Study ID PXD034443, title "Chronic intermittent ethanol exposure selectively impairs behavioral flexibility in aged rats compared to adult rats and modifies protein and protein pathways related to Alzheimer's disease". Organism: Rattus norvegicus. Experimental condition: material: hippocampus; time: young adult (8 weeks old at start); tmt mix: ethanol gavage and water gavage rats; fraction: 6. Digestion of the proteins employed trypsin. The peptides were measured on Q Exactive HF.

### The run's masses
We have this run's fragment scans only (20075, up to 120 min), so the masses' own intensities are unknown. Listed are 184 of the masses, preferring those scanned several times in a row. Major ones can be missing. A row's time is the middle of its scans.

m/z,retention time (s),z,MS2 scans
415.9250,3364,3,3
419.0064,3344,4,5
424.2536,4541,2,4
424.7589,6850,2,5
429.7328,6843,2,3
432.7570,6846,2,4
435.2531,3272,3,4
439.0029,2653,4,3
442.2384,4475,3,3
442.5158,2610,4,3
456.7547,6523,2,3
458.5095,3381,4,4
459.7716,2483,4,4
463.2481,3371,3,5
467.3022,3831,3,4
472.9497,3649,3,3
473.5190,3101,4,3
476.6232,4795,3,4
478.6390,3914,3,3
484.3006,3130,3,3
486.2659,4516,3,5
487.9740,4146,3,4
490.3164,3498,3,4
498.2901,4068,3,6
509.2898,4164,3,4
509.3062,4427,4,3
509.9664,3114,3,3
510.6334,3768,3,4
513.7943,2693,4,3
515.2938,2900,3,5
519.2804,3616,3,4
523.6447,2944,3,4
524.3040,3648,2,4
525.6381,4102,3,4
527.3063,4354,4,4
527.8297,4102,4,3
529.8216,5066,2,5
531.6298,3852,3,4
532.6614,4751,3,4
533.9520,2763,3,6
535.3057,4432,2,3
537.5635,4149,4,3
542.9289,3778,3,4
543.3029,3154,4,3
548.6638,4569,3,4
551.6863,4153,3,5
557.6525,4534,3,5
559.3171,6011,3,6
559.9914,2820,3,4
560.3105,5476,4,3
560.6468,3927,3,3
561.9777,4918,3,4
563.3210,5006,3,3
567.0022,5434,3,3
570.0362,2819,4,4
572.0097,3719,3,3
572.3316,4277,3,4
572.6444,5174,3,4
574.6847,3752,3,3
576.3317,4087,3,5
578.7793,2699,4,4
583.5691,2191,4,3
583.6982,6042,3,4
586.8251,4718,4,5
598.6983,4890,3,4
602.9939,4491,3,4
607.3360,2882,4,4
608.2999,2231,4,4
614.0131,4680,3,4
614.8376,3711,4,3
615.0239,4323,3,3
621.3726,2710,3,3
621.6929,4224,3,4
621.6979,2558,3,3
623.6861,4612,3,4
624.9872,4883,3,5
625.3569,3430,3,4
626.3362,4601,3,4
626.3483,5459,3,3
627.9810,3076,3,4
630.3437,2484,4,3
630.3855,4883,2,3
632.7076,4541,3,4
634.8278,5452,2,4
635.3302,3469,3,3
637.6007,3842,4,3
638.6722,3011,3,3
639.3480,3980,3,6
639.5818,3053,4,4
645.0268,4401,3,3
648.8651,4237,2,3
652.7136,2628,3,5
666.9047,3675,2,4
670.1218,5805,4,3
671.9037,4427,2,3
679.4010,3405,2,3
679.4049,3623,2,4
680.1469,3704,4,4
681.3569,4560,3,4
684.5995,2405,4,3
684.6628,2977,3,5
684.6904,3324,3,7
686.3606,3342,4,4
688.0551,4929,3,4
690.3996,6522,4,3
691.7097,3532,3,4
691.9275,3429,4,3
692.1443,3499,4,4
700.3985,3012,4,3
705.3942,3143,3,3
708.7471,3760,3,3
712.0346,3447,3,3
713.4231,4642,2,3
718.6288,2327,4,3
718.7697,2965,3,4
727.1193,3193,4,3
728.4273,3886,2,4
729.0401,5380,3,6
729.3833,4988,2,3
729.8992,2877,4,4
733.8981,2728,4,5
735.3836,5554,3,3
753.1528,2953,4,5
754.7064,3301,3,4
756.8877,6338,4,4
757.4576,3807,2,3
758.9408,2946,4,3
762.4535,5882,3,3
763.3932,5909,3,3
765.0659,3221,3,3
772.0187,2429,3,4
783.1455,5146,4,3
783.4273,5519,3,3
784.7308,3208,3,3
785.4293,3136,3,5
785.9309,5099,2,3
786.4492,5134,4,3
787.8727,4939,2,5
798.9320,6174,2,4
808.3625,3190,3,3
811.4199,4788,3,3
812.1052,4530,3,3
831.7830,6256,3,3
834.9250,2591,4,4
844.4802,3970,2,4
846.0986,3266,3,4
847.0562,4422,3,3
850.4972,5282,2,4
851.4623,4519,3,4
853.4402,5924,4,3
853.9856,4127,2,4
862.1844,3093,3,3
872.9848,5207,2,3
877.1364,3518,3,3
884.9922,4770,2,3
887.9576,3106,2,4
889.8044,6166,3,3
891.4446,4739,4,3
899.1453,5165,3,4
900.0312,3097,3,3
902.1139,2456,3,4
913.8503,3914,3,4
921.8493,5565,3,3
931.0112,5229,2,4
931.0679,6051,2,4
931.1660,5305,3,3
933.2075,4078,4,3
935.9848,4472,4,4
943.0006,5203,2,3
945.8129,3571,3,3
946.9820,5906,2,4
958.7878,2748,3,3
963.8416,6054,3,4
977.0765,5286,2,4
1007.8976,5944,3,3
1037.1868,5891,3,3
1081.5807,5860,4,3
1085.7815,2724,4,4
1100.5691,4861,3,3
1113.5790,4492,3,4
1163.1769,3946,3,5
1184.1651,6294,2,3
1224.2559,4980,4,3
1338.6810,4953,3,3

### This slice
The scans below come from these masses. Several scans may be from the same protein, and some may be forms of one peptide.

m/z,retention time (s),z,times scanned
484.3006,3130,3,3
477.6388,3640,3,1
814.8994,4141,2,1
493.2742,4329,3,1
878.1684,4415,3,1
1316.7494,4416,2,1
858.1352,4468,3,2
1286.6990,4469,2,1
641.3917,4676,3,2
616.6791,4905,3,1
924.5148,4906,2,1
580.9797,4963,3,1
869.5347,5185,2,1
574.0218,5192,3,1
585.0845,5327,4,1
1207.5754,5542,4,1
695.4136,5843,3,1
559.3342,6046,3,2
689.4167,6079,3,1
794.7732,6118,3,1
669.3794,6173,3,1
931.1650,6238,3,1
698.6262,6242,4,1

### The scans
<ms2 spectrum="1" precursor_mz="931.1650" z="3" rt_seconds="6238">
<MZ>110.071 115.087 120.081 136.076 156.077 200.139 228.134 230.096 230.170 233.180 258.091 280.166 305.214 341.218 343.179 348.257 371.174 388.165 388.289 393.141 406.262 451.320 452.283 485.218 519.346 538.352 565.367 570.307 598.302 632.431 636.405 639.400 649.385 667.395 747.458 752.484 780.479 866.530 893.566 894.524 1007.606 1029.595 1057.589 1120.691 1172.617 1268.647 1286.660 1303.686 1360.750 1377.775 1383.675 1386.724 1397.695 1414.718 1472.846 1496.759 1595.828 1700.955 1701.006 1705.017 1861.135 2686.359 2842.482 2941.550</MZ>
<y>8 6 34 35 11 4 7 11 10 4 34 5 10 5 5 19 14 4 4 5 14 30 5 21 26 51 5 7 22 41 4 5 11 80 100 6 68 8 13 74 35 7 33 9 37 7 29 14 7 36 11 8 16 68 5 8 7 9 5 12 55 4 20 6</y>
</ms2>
Top candidate: (tmtpro)-TLIDFYDNQPC(cam)INLIESK(tmtpro)
Probability correct: 99%
Protein: Unconventional myosin-Va (Myo5a, Q9QYF3)
What each peak is:
m/z 451.320: y1
m/z 538.352: y2
m/z 667.395: y3
m/z 780.479: y4
m/z 893.566: y5
m/z 1007.606: y6
m/z 1120.691: y7
m/z 1377.775: y9
m/z 406.262: b1
m/z 519.346: b2
m/z 632.431: b3
m/z 747.458: b4
m/z 894.524: b5
m/z 1057.589: b6
m/z 1172.617: b7
m/z 1286.660: b8
m/z 1414.718: b9
m/z 649.385: y3-H2O
m/z 1360.750: y9-NH3
m/z 1268.647: b8-H2O
m/z 1397.695: b9-NH3
m/z 866.530: a5
m/z 1029.595: a6
m/z 1386.724: a9
m/z 200.139: int IN-CO
m/z 228.134: int IN
m/z 230.096: int PC(cam)-CO
m/z 258.091: int PC(cam)
m/z 341.218: int INL
m/z 371.174: int PC(cam)I
m/z 388.165: int C(cam)IN
m/z 393.141: int YDN
m/z 485.218: int PC(cam)IN
m/z 598.302: int PC(cam)INL
m/z 120.081: Imm-F
m/z 136.076: Imm-Y
m/z 305.214: cleaved tag

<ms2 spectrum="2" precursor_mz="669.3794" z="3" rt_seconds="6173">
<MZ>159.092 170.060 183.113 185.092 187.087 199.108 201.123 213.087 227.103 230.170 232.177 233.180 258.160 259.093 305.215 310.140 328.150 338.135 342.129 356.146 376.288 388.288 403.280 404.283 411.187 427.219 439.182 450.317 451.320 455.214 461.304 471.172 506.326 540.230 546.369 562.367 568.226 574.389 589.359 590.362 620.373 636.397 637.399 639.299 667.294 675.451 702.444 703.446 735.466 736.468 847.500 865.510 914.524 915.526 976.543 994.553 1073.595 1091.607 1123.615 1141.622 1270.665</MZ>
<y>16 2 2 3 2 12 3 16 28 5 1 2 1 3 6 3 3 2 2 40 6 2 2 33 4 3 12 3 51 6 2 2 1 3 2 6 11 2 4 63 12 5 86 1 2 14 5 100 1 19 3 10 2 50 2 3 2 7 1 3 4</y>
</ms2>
Top candidate: (tmtpro)-VWIPDPEEVWK(tmtpro)
Probability correct: 99%
Protein: Unconventional myosin-Va (Myo5a, Q9QYF3)
What each peak is:
m/z 451.320: y1
m/z 637.399: y2
m/z 736.468: y3
m/z 865.510: y4
m/z 994.553: y5
m/z 1091.607: y6
m/z 404.283: b1
m/z 590.362: b2
m/z 703.446: b3
m/z 915.526: b5
m/z 1141.622: b7
m/z 1270.665: b8
m/z 620.373: y2-NH3
m/z 847.500: y4-H2O
m/z 976.543: y5-H2O
m/z 1073.595: y6-H2O
m/z 1123.615: b7-H2O
m/z 376.288: a1
m/z 562.367: a2
m/z 675.451: a3
m/z 185.092: int PD-CO
m/z 199.108: int PE-CO
m/z 213.087: int PD
m/z 227.103: int PE
m/z 259.093: int EE
m/z 310.140: int PDP
m/z 338.135: int PEE-H2O
m/z 342.129: int DPE
m/z 356.146: int PEE
m/z 439.182: int PDPE
m/z 455.214: int PEEV
m/z 471.172: int DPEE
m/z 568.226: int PDPEE
m/z 667.294: int PDPEEV
m/z 159.092: Imm-W
m/z 305.215: cleaved tag

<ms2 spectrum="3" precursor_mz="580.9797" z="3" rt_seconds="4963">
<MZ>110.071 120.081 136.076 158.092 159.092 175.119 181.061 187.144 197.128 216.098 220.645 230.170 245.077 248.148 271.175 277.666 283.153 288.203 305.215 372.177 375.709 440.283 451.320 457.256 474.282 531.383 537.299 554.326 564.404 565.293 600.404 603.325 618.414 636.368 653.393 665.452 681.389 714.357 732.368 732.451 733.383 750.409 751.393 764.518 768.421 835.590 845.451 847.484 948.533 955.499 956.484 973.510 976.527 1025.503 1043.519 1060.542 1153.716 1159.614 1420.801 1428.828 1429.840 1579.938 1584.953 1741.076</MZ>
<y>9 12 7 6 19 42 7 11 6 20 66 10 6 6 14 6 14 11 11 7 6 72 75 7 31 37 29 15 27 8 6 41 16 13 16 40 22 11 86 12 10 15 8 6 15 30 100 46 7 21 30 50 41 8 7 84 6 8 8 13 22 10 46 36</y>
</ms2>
Top candidate: (tmtpro)-YNVSQLEEWLR
Probability correct: 99%
Protein: Unconventional myosin-Va (Myo5a, Q9QYF3)
What each peak is:
m/z 175.119: y1
m/z 288.203: y2
m/z 474.282: y3
m/z 603.325: y4
m/z 732.368: y5
m/z 845.451: y6
m/z 973.510: y7
m/z 1060.542: y8
m/z 1159.614: y9
m/z 681.389: b3
m/z 768.421: b4
m/z 158.092: y1-NH3
m/z 271.175: y2-NH3
m/z 457.256: y3-NH3
m/z 714.357: y5-H2O
m/z 955.499: y7-H2O
m/z 956.484: y7-NH3
m/z 1043.519: y8-NH3
m/z 565.293: b2-NH3
m/z 750.409: b4-H2O
m/z 751.393: b4-NH3
m/z 440.283: a1
m/z 554.326: a2
m/z 653.393: a3
m/z 216.098: int SQ
m/z 372.177: int LEE
m/z 136.076: Imm-Y
m/z 159.092: Imm-W
m/z 305.215: cleaved tag
Probably mixed in: (tmtpro)-LLSNDEVTIK(tmtpro), 3+, precursor 580.68. Ions: y1 451.320, b2 531.383, y2 564.404, b3 618.414, y3 665.452, y4 764.518, b5 847.484, b6 976.527

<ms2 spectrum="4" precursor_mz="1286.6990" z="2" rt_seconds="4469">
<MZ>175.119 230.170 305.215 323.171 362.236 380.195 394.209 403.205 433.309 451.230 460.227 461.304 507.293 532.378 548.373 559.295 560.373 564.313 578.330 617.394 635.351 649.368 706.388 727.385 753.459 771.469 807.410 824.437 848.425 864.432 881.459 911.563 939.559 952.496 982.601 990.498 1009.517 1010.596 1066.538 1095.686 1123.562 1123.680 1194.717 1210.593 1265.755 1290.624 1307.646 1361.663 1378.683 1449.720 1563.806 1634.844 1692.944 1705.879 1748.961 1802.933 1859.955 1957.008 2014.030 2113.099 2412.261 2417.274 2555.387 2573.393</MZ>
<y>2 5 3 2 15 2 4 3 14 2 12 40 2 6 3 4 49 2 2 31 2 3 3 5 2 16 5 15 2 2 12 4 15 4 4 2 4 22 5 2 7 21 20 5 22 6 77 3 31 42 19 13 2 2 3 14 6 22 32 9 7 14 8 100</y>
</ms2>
Top candidate: (tmtpro)-GVVGPGPAAIAAPSGGGAGPPAVGGGGGR
Probability correct: 99%
Protein: Oxysterol-binding protein (Osbp, D4A9D8)
What each peak is:
m/z 175.119: y1
m/z 403.205: y5
m/z 460.227: y6
m/z 559.295: y7
m/z 727.385: y9
m/z 824.437: y10
m/z 881.459: y11
m/z 952.496: y12
m/z 1009.517: y13
m/z 1066.538: y14
m/z 1123.562: y15
m/z 1210.593: y16
m/z 1307.646: y17
m/z 1378.683: y18
m/z 1449.720: y19
m/z 362.236: b1
m/z 461.304: b2
m/z 560.373: b3
m/z 617.394: b4
m/z 771.469: b6
m/z 939.559: b8
m/z 1010.596: b9
m/z 1123.680: b10
m/z 1194.717: b11
m/z 1265.755: b12
m/z 1748.961: b19
m/z 807.410: y10-NH3
m/z 864.432: y11-NH3
m/z 1290.624: y17-NH3
m/z 1361.663: y18-NH3
m/z 753.459: b6-H2O
m/z 433.309: a2
m/z 532.378: a3
m/z 911.563: a8
m/z 982.601: a9
m/z 1095.686: a10
m/z 323.171: int PGPA
m/z 394.209: int PGPAA
m/z 507.293: int PGPAAI
m/z 305.215: cleaved tag

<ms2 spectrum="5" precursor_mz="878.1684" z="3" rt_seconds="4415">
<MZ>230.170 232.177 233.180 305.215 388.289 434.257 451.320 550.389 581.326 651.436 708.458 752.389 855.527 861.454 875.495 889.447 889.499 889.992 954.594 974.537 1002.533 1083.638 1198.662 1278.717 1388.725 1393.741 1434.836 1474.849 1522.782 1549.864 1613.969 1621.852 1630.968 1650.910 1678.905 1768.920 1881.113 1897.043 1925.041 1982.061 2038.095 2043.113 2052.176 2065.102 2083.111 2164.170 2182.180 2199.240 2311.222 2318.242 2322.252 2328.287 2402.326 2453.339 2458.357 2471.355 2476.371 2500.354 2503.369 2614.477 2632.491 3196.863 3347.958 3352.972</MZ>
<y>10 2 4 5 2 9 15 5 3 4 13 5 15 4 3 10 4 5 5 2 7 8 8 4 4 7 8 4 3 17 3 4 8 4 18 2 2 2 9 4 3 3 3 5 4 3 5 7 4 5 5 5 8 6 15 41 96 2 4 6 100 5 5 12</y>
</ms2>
Top candidate: (tmtpro)-EFGGGHIK(tmtpro)DEVFGTVK(tmtpro)
Probability correct: 99%
Protein: Twinfilin-1 (Twf1, Q5RJR2)
What each peak is:
m/z 451.320: y1
m/z 550.389: y2
m/z 651.436: y3
m/z 708.458: y4
m/z 855.527: y5
m/z 954.594: y6
m/z 1083.638: y7
m/z 1198.662: y8
m/z 1630.968: y9
m/z 1881.113: y11
m/z 2052.176: y14
m/z 2199.240: y15
m/z 434.257: b1
m/z 581.326: b2
m/z 752.389: b5
m/z 889.447: b6
m/z 1002.533: b7
m/z 1434.836: b8
m/z 1549.864: b9
m/z 1678.905: b10
m/z 889.499: b11++
m/z 1925.041: b12
m/z 1982.061: b13
m/z 2083.111: b14
m/z 2182.180: b15
m/z 2065.102: b14-H2O
m/z 2164.170: b15-H2O
m/z 861.454: a6
m/z 974.537: a7
m/z 1650.910: a10
m/z 1897.043: a12
m/z 2632.491: precursor
m/z 305.215: cleaved tag

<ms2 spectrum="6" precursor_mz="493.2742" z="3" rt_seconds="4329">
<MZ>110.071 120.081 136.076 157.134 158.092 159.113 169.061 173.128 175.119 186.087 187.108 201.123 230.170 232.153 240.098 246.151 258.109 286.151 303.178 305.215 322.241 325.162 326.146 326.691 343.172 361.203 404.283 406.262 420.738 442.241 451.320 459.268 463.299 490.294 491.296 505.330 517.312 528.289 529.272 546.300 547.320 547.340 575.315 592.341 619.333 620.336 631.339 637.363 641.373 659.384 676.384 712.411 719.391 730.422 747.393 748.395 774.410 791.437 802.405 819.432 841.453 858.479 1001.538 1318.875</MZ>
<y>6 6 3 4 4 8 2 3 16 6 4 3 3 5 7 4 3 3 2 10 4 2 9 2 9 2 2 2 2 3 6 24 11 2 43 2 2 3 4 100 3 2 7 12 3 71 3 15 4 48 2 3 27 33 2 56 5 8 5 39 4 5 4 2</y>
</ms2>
Top candidate: (tmtpro)-WEQALSVGQR
Probability correct: 99%
Protein: Mitoguardin 2 (Miga2, A6JTY1)
What each peak is:
m/z 175.119: y1
m/z 303.178: y2
m/z 459.268: y4
m/z 546.300: y5
m/z 659.384: y6
m/z 730.422: y7
m/z 858.479: y8
m/z 491.296: b1
m/z 620.336: b2
m/z 748.395: b3
m/z 819.432: b4
m/z 158.092: y1-NH3
m/z 286.151: y2-NH3
m/z 343.172: y3-NH3
m/z 442.241: y4-NH3
m/z 528.289: y5-H2O
m/z 529.272: y5-NH3
m/z 641.373: y6-H2O
m/z 712.411: y7-H2O
m/z 841.453: y8-NH3
m/z 420.738: y8-H2O++
m/z 802.405: b4-NH3
m/z 1001.538: b6-H2O
m/z 463.299: a1
m/z 592.341: a2
m/z 791.437: a4
m/z 159.113: int SV-CO
m/z 173.128: int LS-CO
m/z 186.087: int GQ
m/z 187.108: int SV
m/z 201.123: int LS
m/z 240.098: int EQ-H2O
m/z 258.109: int EQ
m/z 305.215: cleaved tag

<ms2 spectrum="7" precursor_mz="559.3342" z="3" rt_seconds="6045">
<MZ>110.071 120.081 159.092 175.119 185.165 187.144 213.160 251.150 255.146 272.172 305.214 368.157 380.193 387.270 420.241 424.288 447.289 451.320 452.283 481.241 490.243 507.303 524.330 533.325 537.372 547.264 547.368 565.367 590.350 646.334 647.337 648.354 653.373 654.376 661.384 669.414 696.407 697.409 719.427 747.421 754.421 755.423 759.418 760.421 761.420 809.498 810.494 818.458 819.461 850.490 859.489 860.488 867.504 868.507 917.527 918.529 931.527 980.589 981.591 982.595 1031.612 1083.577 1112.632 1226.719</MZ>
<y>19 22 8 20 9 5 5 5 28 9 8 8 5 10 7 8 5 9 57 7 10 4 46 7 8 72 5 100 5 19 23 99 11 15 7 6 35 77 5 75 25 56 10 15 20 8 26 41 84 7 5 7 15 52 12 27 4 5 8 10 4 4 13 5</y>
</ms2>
Top candidate: (tmtpro)-FIMILTEHLVR
Probability correct: 99%
Protein: Nuclear cap-binding protein subunit 1 (Ncbp1, Q56A27)
What each peak is:
m/z 175.119: y1
m/z 387.270: y3
m/z 524.330: y4
m/z 653.373: y5
m/z 754.421: y6
m/z 867.504: y7
m/z 980.589: y8
m/z 452.283: b1
m/z 565.367: b2
m/z 696.407: b3
m/z 809.498: b4
m/z 507.303: y4-NH3
m/z 424.288: a1
m/z 537.372: a2
m/z 368.157: int TEH
m/z 380.193: int EHL
m/z 481.241: int LTEH
m/z 110.071: Imm-H
m/z 120.081: Imm-F
m/z 305.214: cleaved tag
Probably mixed in: (tmtpro)-DLDVAVLVGSMPR, 3+, precursor 559.32. Ions: y2 272.172, y4 490.243, b2 533.325, y5 547.264, y6 646.334, b3 648.354, b4 747.421, y7 759.418, b5 818.458, b6 917.527

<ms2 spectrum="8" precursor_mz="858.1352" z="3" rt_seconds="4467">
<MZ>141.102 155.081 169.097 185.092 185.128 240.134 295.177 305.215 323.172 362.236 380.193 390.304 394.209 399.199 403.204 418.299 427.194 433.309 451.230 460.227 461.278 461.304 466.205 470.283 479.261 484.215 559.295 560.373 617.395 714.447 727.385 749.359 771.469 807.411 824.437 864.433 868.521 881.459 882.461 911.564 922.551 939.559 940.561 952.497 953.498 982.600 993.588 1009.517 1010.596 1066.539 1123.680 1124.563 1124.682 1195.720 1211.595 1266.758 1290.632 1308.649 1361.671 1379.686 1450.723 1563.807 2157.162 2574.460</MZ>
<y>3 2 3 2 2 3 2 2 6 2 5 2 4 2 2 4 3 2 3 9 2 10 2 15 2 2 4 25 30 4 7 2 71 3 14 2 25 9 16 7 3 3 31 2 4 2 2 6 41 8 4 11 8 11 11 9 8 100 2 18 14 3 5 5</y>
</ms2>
Same neutral mass as scan 4, in a different charge state and at about the same time. Recurring here: scan 4's y6, y7, y9, y10, y11, y12, y13 and y14.
Top candidate: (tmtpro)-GVVGPGPAAIAAPSGGGAGPPAVGGGGGR
Probability correct: 99%
Protein: Oxysterol-binding protein (Osbp, D4A9D8)
What each peak is:
m/z 403.204: y5
m/z 460.227: y6
m/z 559.295: y7
m/z 727.385: y9
m/z 824.437: y10
m/z 881.459: y11
m/z 952.497: y12
m/z 1009.517: y13
m/z 1066.539: y14
m/z 362.236: b1
m/z 461.304: b2
m/z 560.373: b3
m/z 617.395: b4
m/z 714.447: b5
m/z 771.469: b6
m/z 868.521: b7
m/z 939.559: b8
m/z 1010.596: b9
m/z 1123.680: b10
m/z 807.411: y10-NH3
m/z 864.433: y11-NH3
m/z 433.309: a2
m/z 911.564: a8
m/z 982.600: a9
m/z 141.102: int PA-CO
m/z 155.081: int GP
m/z 169.097: int PA
m/z 185.092: int PS
m/z 185.128: int AI
m/z 240.134: int PAA
m/z 323.172: int PGPA
m/z 394.209: int PGPAA
m/z 427.194: int PSGGGA
m/z 479.261: int PPAVGG
m/z 305.215: cleaved tag

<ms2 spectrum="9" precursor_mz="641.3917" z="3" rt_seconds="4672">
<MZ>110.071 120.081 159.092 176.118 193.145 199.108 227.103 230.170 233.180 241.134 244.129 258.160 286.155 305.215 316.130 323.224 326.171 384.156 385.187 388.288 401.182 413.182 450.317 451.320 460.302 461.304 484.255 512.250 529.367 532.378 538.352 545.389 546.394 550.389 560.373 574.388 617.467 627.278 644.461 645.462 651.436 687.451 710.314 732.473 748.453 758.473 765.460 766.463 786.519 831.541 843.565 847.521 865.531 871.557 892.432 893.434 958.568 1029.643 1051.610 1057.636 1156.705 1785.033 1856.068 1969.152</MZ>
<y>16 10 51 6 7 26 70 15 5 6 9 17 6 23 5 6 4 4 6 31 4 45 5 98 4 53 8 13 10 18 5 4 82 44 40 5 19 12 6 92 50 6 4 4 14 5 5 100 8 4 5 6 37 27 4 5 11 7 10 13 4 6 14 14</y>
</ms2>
Top candidate: LK(tmtpro)VPEWVDTVK(tmtpro)
Probability correct: 99%
Protein: Small ribosomal subunit protein eS19 (Rps19, P17074)
What each peak is:
m/z 451.320: y1
m/z 550.389: y2
m/z 651.436: y3
m/z 766.463: y4
m/z 865.531: y5
m/z 1051.610: y6
m/z 546.394: b2
m/z 645.462: b3
m/z 871.557: b5
m/z 1057.636: b6
m/z 1156.705: b7
m/z 532.378: y2-H2O
m/z 748.453: y4-H2O
m/z 847.521: y5-H2O
m/z 529.367: b2-NH3
m/z 617.467: a3
m/z 843.565: a5
m/z 1029.643: a6
m/z 199.108: int PE-CO
m/z 227.103: int PE
m/z 258.160: int WV-CO
m/z 286.155: int WV
m/z 316.130: int EW
m/z 326.171: int VPE
m/z 401.182: int WVD
m/z 413.182: int PEW
m/z 512.250: int VPEW
m/z 627.278: int PEWVD
m/z 758.473: int K(tmtpro)VPE
m/z 159.092: Imm-W
m/z 305.215: cleaved tag

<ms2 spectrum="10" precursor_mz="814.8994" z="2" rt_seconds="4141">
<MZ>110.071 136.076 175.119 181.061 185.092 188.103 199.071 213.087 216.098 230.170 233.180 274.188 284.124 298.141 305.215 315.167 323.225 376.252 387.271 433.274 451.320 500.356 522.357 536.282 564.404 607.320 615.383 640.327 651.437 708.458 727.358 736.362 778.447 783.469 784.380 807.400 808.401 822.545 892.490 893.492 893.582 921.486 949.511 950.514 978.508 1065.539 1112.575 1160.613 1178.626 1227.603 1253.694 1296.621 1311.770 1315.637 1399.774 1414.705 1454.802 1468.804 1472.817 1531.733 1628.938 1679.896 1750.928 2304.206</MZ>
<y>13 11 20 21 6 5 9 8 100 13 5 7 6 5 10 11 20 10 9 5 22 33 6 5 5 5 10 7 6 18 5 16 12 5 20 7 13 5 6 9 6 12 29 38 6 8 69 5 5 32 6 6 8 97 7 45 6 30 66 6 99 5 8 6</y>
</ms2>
Top candidate: SQVSDYGNYDIIVR
Probability correct: 99%
Protein: Sphingosine 1-phosphate receptor 1 (S1pr1, P48303)
What each peak is:
m/z 175.119: y1
m/z 274.188: y2
m/z 387.271: y3
m/z 500.356: y4
m/z 615.383: y5
m/z 778.447: y6
m/z 892.490: y7
m/z 949.511: y8
m/z 1112.575: y9
m/z 1227.603: y10
m/z 216.098: b2
m/z 315.167: b3
m/z 1296.621: y11-H2O
m/z 199.071: b2-NH3
m/z 298.141: b3-NH3
m/z 188.103: a2
m/z 136.076: Imm-Y

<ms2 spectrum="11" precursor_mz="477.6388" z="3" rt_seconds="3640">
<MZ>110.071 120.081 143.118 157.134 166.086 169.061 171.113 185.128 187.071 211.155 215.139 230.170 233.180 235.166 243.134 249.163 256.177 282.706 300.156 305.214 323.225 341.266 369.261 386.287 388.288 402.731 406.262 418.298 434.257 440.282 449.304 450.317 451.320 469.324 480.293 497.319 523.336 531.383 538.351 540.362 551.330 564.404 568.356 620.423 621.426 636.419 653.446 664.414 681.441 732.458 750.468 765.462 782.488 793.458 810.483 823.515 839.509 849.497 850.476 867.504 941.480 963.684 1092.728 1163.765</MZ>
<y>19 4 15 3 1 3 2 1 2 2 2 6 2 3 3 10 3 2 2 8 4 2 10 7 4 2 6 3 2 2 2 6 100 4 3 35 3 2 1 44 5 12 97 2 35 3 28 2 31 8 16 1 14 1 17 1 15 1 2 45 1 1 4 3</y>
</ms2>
Top candidate: RVLQALEGLK(tmtpro)
Probability correct: 99%
Protein: Small ribosomal subunit protein eS19 (Rps19, P17074)
What each peak is:
m/z 451.320: y1
m/z 564.404: y2
m/z 282.706: y2++
m/z 621.426: y3
m/z 750.468: y4
m/z 256.177: b2
m/z 369.261: b3
m/z 497.319: b4
m/z 249.163: b4++
m/z 568.356: b5
m/z 681.441: b6
m/z 810.483: b7
m/z 867.504: b8
m/z 434.257: b8++
m/z 732.458: y4-H2O
m/z 120.081: b2-NH3++
m/z 480.293: b4-NH3
m/z 551.330: b5-NH3
m/z 664.414: b6-NH3
m/z 793.458: b7-NH3
m/z 849.497: b8-H2O
m/z 850.476: b8-NH3
m/z 341.266: a3
m/z 469.324: a4
m/z 540.362: a5
m/z 653.446: a6
m/z 782.488: a7
m/z 839.509: a8
m/z 143.118: int GL-CO
m/z 157.134: int AL-CO
m/z 169.061: int EG-H2O
m/z 171.113: int GL
m/z 185.128: int AL
m/z 187.071: int EG
m/z 215.139: int LE-CO
m/z 243.134: int LE
m/z 300.156: int LEG
m/z 305.214: cleaved tag

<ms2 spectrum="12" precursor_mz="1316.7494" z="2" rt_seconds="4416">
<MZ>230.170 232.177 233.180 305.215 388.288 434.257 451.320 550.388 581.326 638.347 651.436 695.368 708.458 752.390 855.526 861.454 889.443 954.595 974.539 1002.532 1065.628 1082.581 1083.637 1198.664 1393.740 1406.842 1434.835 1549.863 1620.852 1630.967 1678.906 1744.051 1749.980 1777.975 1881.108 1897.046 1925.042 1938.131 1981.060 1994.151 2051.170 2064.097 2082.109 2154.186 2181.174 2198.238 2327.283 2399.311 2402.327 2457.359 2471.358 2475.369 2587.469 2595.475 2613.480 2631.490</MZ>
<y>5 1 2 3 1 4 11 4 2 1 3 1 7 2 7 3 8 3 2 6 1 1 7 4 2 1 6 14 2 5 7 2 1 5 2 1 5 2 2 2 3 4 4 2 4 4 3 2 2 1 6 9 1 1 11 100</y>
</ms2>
Same neutral mass as scan 5, in a different charge state and at about the same time. Recurring here: that scan's y3, y4, y5, y6, y7, y8, y9 and y11.
Top candidate: (tmtpro)-EFGGGHIK(tmtpro)DEVFGTVK(tmtpro)
Probability correct: 99%
Protein: Twinfilin-1 (Twf1, Q5RJR2)
What each peak is:
m/z 451.320: y1
m/z 550.388: y2
m/z 651.436: y3
m/z 708.458: y4
m/z 855.526: y5
m/z 954.595: y6
m/z 1083.637: y7
m/z 1198.664: y8
m/z 1630.967: y9
m/z 1744.051: y10
m/z 1881.108: y11
m/z 1938.131: y12
m/z 434.257: b1
m/z 581.326: b2
m/z 638.347: b3
m/z 695.368: b4
m/z 752.390: b5
m/z 889.443: b6
m/z 1002.532: b7
m/z 1434.835: b8
m/z 1549.863: b9
m/z 1678.906: b10
m/z 1777.975: b11
m/z 1925.042: b12
m/z 1065.628: y7-H2O
m/z 1082.581: b15-H2O++
m/z 861.454: a6
m/z 974.539: a7
m/z 1406.842: a8
m/z 1749.980: a11
m/z 1897.046: a12
m/z 305.215: cleaved tag

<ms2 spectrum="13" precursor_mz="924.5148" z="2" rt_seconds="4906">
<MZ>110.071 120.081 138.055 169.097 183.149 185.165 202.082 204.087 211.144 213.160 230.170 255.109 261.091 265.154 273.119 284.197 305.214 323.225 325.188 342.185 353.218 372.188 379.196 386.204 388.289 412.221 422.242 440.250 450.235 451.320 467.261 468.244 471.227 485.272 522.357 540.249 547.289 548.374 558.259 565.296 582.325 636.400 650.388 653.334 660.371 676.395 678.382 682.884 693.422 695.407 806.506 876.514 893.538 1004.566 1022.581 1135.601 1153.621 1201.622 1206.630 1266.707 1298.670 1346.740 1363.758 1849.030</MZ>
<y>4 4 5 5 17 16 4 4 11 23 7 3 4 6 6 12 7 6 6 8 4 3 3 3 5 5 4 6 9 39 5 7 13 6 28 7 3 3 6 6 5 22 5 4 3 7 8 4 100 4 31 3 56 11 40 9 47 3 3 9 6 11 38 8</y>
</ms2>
Top candidate: VLASNPIMESIGNAK(tmtpro)
Probability correct: 99%
Protein: Unconventional myosin-Va (Myo5a, Q9QYF3)
What each peak is:
m/z 451.320: y1
m/z 522.357: y2
m/z 636.400: y3
m/z 693.422: y4
m/z 806.506: y5
m/z 893.538: y6
m/z 1022.581: y7
m/z 1153.621: y8
m/z 1266.707: y9
m/z 1363.758: y10
m/z 213.160: b2
m/z 284.197: b3
m/z 485.272: b5
m/z 582.325: b6
m/z 695.407: b7
m/z 676.395: y4-NH3
m/z 876.514: y6-NH3
m/z 1004.566: y7-H2O
m/z 1135.601: y8-H2O
m/z 1346.740: y10-NH3
m/z 353.218: b4-H2O
m/z 467.261: b5-H2O
m/z 468.244: b5-NH3
m/z 565.296: b6-NH3
m/z 678.382: b7-NH3
m/z 185.165: a2
m/z 183.149: int PI-CO
m/z 202.082: int SN
m/z 211.144: int PI
m/z 255.109: int ASN-H2O
m/z 261.091: int ME
m/z 273.119: int ASN
m/z 325.188: int NPI
m/z 342.185: int PIM
m/z 372.188: int SIGN
m/z 386.204: int LASN
m/z 412.221: int SNPI
m/z 471.227: int PIME
m/z 558.259: int PIMES
m/z 305.214: cleaved tag

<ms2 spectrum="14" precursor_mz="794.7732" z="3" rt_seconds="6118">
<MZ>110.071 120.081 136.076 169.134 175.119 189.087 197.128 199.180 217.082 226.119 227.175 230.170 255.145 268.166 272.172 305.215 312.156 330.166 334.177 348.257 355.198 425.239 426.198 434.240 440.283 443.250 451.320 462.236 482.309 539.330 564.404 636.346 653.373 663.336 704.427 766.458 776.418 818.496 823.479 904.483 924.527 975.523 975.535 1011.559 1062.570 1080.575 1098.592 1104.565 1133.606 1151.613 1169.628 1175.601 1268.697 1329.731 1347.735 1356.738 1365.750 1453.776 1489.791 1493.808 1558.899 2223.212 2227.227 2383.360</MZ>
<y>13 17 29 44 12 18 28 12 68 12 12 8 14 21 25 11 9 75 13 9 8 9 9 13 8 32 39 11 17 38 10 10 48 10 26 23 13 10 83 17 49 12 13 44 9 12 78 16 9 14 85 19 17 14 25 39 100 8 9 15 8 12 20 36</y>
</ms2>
Top candidate: SEILLGYLGAPVASSTGLNGPLPR
Probability correct: 99%
Protein: Mitoguardin 2 (Miga2, A6JTY1)
What each peak is:
m/z 175.119: y1
m/z 272.172: y2
m/z 482.309: y4
m/z 539.330: y5
m/z 653.373: y6
m/z 766.458: y7
m/z 823.479: y8
m/z 924.527: y9
m/z 1011.559: y10
m/z 1098.592: y11
m/z 1169.628: y12
m/z 1268.697: y13
m/z 1365.750: y14
m/z 1493.808: y16
m/z 217.082: b2
m/z 330.166: b3
m/z 443.250: b4
m/z 776.418: b7
m/z 255.145: y2-NH3
m/z 636.346: y6-NH3
m/z 1080.575: y11-H2O
m/z 1151.613: y12-H2O
m/z 1347.735: y14-H2O
m/z 312.156: b3-H2O
m/z 425.239: b4-H2O
m/z 189.087: a2
m/z 169.134: int PV-CO
m/z 197.128: int PV
m/z 199.180: int IL-CO
m/z 226.119: int GAP
m/z 227.175: int IL
m/z 268.166: int APV
m/z 334.177: int LGY
m/z 355.198: int PVAS
m/z 136.076: Imm-Y

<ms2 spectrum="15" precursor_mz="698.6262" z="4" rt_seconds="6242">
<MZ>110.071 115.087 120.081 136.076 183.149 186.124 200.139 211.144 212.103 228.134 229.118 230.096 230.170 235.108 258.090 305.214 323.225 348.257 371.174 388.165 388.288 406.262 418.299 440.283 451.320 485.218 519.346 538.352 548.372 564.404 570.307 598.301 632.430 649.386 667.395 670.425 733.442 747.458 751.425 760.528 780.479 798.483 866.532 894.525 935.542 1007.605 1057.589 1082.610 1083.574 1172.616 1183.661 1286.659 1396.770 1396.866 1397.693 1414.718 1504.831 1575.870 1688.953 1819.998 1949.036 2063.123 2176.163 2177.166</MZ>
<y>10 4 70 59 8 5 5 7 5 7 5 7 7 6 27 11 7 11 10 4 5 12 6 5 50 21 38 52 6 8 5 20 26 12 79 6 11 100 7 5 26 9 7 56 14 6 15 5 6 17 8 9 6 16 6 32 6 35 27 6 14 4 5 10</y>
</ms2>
Same neutral mass as scan 1, at another charge and at about the same time. Shared peaks include that scan's b7, b8, b9, y1, y2, y3, y4 and y6.
Top candidate: (tmtpro)-TLIDFYDNQPC(cam)INLIESK(tmtpro)
Probability correct: 99%
Protein: Unconventional myosin-Va (Myo5a, Q9QYF3)
What each peak is:
m/z 451.320: y1
m/z 538.352: y2
m/z 667.395: y3
m/z 780.479: y4
m/z 1007.605: y6
m/z 406.262: b1
m/z 519.346: b2
m/z 632.430: b3
m/z 747.458: b4
m/z 894.525: b5
m/z 1057.589: b6
m/z 1172.616: b7
m/z 1286.659: b8
m/z 1414.718: b9
m/z 649.386: y3-H2O
m/z 1397.693: b9-NH3
m/z 866.532: a5
m/z 200.139: int IN-CO
m/z 228.134: int IN
m/z 229.118: int ID
m/z 230.096: int PC(cam)-CO
m/z 258.090: int PC(cam)
m/z 371.174: int PC(cam)I
m/z 388.165: int C(cam)IN
m/z 485.218: int PC(cam)IN
m/z 598.301: int PC(cam)INL
m/z 120.081: Imm-F
m/z 136.076: Imm-Y
m/z 305.214: cleaved tag

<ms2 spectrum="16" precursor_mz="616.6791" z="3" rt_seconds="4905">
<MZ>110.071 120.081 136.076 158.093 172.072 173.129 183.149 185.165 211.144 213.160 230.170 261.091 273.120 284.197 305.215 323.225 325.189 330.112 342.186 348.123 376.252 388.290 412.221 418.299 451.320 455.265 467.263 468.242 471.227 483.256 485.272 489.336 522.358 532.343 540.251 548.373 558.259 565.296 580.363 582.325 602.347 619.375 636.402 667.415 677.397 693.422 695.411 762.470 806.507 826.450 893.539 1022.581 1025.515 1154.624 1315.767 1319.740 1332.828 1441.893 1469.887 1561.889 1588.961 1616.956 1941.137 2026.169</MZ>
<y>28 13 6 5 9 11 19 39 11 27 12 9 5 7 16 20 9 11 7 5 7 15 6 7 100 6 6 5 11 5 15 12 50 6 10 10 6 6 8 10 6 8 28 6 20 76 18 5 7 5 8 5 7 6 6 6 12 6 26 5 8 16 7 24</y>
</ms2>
The same neutral mass as scan 13, in a different charge state and at about the same time. Shared peaks include that scan's b7, y1, y2, y3, y4, y5, y6 and y7.
Top candidate: VLASNPIMESIGNAK(tmtpro)
Probability correct: 99%
Protein: Unconventional myosin-Va (Myo5a, Q9QYF3)
What each peak is:
m/z 451.320: y1
m/z 522.358: y2
m/z 636.402: y3
m/z 693.422: y4
m/z 806.507: y5
m/z 893.539: y6
m/z 1022.581: y7
m/z 213.160: b2
m/z 284.197: b3
m/z 485.272: b5
m/z 582.325: b6
m/z 695.411: b7
m/z 826.450: b8
m/z 619.375: y3-NH3
m/z 467.263: b5-H2O
m/z 468.242: b5-NH3
m/z 565.296: b6-NH3
m/z 677.397: b7-H2O
m/z 185.165: a2
m/z 667.415: a7
m/z 172.072: int GN
m/z 183.149: int PI-CO
m/z 211.144: int PI
m/z 261.091: int ME
m/z 273.120: int ASN
m/z 325.189: int NPI
m/z 330.112: int MES-H2O
m/z 342.186: int PIM
m/z 348.123: int MES
m/z 412.221: int SNPI
m/z 471.227: int PIME
m/z 558.259: int PIMES
m/z 305.215: cleaved tag

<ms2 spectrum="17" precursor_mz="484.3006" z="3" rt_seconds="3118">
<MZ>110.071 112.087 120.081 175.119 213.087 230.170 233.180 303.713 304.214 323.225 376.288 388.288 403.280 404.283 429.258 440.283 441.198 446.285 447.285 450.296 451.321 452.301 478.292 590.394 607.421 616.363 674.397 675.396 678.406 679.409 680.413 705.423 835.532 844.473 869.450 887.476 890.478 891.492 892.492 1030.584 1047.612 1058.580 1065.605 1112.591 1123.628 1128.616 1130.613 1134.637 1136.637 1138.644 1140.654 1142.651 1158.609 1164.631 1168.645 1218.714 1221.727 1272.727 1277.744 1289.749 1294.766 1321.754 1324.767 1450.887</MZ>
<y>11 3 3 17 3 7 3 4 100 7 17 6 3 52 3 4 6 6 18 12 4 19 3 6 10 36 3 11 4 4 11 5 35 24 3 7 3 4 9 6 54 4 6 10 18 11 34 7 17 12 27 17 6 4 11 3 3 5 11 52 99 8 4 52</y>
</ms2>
Top candidate: (tmtpro)-VPDLDK(tmtpro)R
Probability correct: 95%
Protein: Gamma-aminobutyric acid receptor-associated protein-like 1 (Gabarapl1, Q0VGK0)
What each peak is:
m/z 175.119: y1
m/z 607.421: y2
m/z 304.214: y2++
m/z 835.532: y4
m/z 1047.612: y6
m/z 404.283: b1
m/z 616.363: b3
m/z 844.473: b5
m/z 590.394: y2-NH3
m/z 705.423: y3-NH3
m/z 1030.584: y6-NH3
m/z 376.288: a1
m/z 478.292: precursor-H2O+++
m/z 1450.887: precursor
m/z 441.198: int PDLD
m/z 112.087: Imm-R-NH3

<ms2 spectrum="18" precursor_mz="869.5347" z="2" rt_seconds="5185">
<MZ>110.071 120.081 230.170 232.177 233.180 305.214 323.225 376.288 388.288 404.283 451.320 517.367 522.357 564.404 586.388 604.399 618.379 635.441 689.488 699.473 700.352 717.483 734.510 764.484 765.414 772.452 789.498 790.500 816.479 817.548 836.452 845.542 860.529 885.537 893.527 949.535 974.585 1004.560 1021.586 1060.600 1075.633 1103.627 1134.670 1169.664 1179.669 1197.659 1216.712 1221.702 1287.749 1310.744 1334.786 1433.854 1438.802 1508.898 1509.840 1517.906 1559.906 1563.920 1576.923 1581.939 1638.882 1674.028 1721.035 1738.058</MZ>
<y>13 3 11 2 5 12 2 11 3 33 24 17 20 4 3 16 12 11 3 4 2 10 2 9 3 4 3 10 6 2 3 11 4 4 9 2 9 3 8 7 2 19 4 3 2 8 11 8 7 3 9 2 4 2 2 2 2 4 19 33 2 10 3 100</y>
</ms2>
Top candidate: (tmtpro)-VLSLQEEIAK(tmtpro)
Probability correct: 99%
Protein: Unconventional myosin-Va (Myo5a, Q9QYF3)
What each peak is:
m/z 451.320: y1
m/z 522.357: y2
m/z 635.441: y3
m/z 764.484: y4
m/z 893.527: y5
m/z 1021.586: y6
m/z 1134.670: y7
m/z 1221.702: y8
m/z 1334.786: y9
m/z 404.283: b1
m/z 517.367: b2
m/z 604.399: b3
m/z 717.483: b4
m/z 845.542: b5
m/z 974.585: b6
m/z 1103.627: b7
m/z 1216.712: b8
m/z 1287.749: b9
m/z 1004.560: y6-NH3
m/z 586.388: b3-H2O
m/z 699.473: b4-H2O
m/z 376.288: a1
m/z 689.488: a4
m/z 817.548: a5
m/z 1075.633: a7
m/z 860.529: precursor-H2O++
m/z 1738.058: precursor
m/z 305.214: cleaved tag

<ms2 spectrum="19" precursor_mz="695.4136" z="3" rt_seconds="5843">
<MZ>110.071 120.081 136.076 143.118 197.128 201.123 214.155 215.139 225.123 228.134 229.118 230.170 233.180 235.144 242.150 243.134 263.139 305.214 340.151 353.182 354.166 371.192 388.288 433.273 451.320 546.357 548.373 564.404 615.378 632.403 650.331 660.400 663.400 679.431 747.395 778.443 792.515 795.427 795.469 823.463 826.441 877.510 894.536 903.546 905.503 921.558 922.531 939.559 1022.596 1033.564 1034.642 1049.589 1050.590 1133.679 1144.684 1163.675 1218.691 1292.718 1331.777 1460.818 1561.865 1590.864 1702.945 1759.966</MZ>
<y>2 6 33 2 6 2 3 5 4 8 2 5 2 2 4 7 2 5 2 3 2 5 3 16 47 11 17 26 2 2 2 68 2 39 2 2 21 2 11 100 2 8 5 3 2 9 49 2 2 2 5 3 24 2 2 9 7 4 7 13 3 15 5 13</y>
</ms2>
Top candidate: (tmtpro)-QLNYVQLEIDIK(tmtpro)
Probability correct: 99%
Protein: Twinfilin-1 (Twf1, Q5RJR2)
What each peak is:
m/z 451.320: y1
m/z 564.404: y2
m/z 679.431: y3
m/z 792.515: y4
m/z 921.558: y5
m/z 1034.642: y6
m/z 433.273: b1
m/z 546.357: b2
m/z 660.400: b3
m/z 823.463: b4
m/z 922.531: b5
m/z 1050.590: b6
m/z 1163.675: b7
m/z 1292.718: b8
m/z 903.546: y5-H2O
m/z 1144.684: y7-H2O
m/z 905.503: b5-NH3
m/z 1033.564: b6-NH3
m/z 632.403: a3
m/z 795.469: a4
m/z 894.536: a5
m/z 1022.596: a6
m/z 201.123: int ID-CO
m/z 214.155: int QL-CO
m/z 215.139: int LE-CO
m/z 225.123: int LE-H2O
m/z 228.134: int LN
m/z 229.118: int ID
m/z 235.144: int YV-CO
m/z 242.150: int QL
m/z 243.134: int LE
m/z 263.139: int YV
m/z 353.182: int QLE-H2O
m/z 371.192: int QLE
m/z 136.076: Imm-Y
m/z 305.214: cleaved tag

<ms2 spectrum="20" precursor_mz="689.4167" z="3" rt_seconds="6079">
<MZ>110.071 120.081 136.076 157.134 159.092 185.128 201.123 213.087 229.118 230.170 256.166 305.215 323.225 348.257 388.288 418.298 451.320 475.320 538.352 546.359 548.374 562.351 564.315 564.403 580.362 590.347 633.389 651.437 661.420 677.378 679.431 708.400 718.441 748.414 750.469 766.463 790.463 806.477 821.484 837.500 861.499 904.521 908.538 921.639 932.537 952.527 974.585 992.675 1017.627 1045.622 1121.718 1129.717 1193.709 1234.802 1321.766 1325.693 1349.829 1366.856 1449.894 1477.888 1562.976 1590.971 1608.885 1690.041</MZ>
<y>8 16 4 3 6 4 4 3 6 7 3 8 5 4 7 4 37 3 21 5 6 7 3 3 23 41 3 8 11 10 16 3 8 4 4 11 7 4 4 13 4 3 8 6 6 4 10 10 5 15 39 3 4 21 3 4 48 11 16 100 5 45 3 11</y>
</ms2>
Top candidate: EK(tmtpro)DILAAIAADLSK(tmtpro)
Probability correct: 98%
Protein: Aldehyde dehydrogenase family 3 member A2 (Aldh3a2, P30839)
What each peak is:
m/z 451.320: y1
m/z 538.352: y2
m/z 651.437: y3
m/z 766.463: y4
m/z 837.500: y5
m/z 908.538: y6
m/z 562.351: b2
m/z 677.378: b3
m/z 790.463: b4
m/z 974.585: b6
m/z 1045.622: b7
m/z 1017.627: a7
m/z 256.166: int LAA
m/z 661.420: int K(tmtpro)DI
m/z 305.215: cleaved tag

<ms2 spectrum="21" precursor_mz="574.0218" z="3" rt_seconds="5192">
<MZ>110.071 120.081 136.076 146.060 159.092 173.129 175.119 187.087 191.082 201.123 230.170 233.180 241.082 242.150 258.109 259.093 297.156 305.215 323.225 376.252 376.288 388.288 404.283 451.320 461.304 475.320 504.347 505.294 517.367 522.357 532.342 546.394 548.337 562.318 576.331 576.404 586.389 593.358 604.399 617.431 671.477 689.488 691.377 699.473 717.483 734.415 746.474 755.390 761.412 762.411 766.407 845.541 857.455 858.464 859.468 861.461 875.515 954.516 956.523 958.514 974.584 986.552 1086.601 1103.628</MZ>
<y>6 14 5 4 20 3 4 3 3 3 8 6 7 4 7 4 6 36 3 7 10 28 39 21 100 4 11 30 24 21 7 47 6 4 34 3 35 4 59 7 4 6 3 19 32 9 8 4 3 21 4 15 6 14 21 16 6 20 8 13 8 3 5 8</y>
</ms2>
Top candidate: none found

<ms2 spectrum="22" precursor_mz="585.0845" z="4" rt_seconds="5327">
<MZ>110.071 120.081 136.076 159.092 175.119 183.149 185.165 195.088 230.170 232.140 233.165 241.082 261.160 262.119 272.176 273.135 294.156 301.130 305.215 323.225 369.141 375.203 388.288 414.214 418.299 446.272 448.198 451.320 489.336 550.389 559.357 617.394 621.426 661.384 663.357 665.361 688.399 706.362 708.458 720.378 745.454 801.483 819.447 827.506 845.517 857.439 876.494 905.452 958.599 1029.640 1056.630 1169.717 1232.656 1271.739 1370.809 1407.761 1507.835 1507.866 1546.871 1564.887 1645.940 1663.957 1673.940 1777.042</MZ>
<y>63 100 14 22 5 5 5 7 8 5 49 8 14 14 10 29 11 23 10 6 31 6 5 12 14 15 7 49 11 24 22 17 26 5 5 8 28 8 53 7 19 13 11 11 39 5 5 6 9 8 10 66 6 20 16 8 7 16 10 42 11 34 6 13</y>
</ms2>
Top candidate: LFNWIVGHVNQALHSAVK(tmtpro)
Probability correct: 99%
Protein: Unconventional myosin-Va (Myo5a, Q9QYF3)
What each peak is:
m/z 451.320: y1
m/z 550.389: y2
m/z 621.426: y3
m/z 708.458: y4
m/z 845.517: y5
m/z 958.599: y6
m/z 1029.640: y7
m/z 1271.739: y9
m/z 1370.809: y10
m/z 1507.866: y11
m/z 1564.887: y12
m/z 1663.957: y13
m/z 1777.042: y14
m/z 261.160: b2
m/z 375.203: b3
m/z 827.506: y5-H2O
m/z 1546.871: y12-H2O
m/z 1645.940: y13-H2O
m/z 233.165: a2
m/z 195.088: int GH
m/z 262.119: int FN
m/z 273.135: int NW-CO
m/z 294.156: int VGH
m/z 301.130: int NW
m/z 414.214: int NWI
m/z 448.198: int FNW
m/z 110.071: Imm-H
m/z 120.081: Imm-F
m/z 159.092: Imm-W
m/z 305.215: cleaved tag

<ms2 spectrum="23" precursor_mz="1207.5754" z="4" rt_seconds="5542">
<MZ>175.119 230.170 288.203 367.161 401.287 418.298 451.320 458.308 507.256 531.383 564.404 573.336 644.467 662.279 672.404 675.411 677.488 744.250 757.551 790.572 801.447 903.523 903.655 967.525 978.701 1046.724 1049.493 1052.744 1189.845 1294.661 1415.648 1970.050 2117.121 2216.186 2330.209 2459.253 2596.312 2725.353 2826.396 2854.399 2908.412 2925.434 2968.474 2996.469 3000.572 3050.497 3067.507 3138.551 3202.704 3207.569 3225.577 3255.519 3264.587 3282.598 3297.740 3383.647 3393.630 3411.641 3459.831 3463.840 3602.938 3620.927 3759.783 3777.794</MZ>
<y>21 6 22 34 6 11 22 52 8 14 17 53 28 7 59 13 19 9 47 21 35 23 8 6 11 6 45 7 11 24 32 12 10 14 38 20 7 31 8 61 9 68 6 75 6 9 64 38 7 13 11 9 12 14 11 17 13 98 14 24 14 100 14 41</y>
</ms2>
Top candidate: (tmtpro)-RVDIDEFDENK(tmtpro)FVDEHEEAAAASGEPGPDPC(triox)EVDGLLR
Probability correct: 40%
Protein: Actin-related protein 2/3 complex subunit 5-like protein (Arpc5l, A1L108), if the peptide is right
What each peak is:
m/z 175.119: y1
m/z 288.203: y2
m/z 401.287: y3
m/z 458.308: y4
m/z 573.336: y5
m/z 672.404: y6
m/z 801.447: y7
m/z 1049.493: y9
m/z 1415.648: y13
m/z 675.411: b3
m/z 903.523: b5
m/z 1294.661: b8
m/z 1970.050: b11
m/z 2117.121: b12
m/z 2216.186: b13
m/z 2908.412: b19-H2O
m/z 3050.497: b21-H2O
m/z 367.161: int PGPD

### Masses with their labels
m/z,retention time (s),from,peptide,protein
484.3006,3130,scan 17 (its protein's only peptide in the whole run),(tmtpro)-VPDLDK(tmtpro)R,Gabarapl1 (rests on one peptide)
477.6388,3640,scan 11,RVLQALEGLK(tmtpro),Rps19
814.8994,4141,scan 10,SQVSDYGNYDIIVR,S1pr1
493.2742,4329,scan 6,(tmtpro)-WEQALSVGQR,Miga2
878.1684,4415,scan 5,(tmtpro)-EFGGGHIK(tmtpro)DEVFGTVK(tmtpro),Twf1
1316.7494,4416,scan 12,(tmtpro)-EFGGGHIK(tmtpro)DEVFGTVK(tmtpro),Twf1
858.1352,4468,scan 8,(tmtpro)-GVVGPGPAAIAAPSGGGAGPPAVGGGGGR,Osbp
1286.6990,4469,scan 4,(tmtpro)-GVVGPGPAAIAAPSGGGAGPPAVGGGGGR,Osbp
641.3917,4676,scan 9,LK(tmtpro)VPEWVDTVK(tmtpro),Rps19
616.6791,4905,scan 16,VLASNPIMESIGNAK(tmtpro),Myo5a
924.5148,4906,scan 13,VLASNPIMESIGNAK(tmtpro),Myo5a
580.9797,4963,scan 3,(tmtpro)-YNVSQLEEWLR,Myo5a
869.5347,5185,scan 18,(tmtpro)-VLSLQEEIAK(tmtpro),Myo5a
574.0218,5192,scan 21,unassigned,-
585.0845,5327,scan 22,LFNWIVGHVNQALHSAVK(tmtpro),Myo5a
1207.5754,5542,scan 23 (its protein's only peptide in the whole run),(tmtpro)-RVDIDEFDENK(tmtpro)FVDEHEEAAAASGEPGPDPC(triox)EVDGLLR (only a guess),"Arpc5l, if the peptide is right (rests on one peptide)"
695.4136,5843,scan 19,(tmtpro)-QLNYVQLEIDIK(tmtpro),Twf1
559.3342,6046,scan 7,(tmtpro)-FIMILTEHLVR,Ncbp1
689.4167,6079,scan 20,EK(tmtpro)DILAAIAADLSK(tmtpro),Aldh3a2
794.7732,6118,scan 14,SEILLGYLGAPVASSTGLNGPLPR,Miga2
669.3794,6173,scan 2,(tmtpro)-VWIPDPEEVWK(tmtpro),Myo5a
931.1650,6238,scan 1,(tmtpro)-TLIDFYDNQPC(cam)INLIESK(tmtpro),Myo5a
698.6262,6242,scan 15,(tmtpro)-TLIDFYDNQPC(cam)INLIESK(tmtpro),Myo5a

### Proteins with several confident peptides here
- Scans 1, 2, 3, 13, 15, 16, 18 and 22: 6 peptides of Unconventional myosin-Va (Myo5a, Q9QYF3). These scans cover residues 13-23, 196-210, 411-428, 485-502, 985-994 and 1694-1704 of its 1828 residues.
- Scans 5, 12 and 19: 2 peptides of Twinfilin-1 (Twf1, Q5RJR2). These scans cover residues 111-126 and 197-208 of its 350 residues.
- Scans 6 and 14: 2 peptides of Mitoguardin 2 (Miga2, A6JTY1). These scans cover residues 191-200 and 561-584 of its 593 residues.
- Scans 9 and 11: 2 peptides of Small ribosomal subunit protein eS19 (Rps19, P17074). These scans cover residues 28-38 and 102-111 of its 145 residues.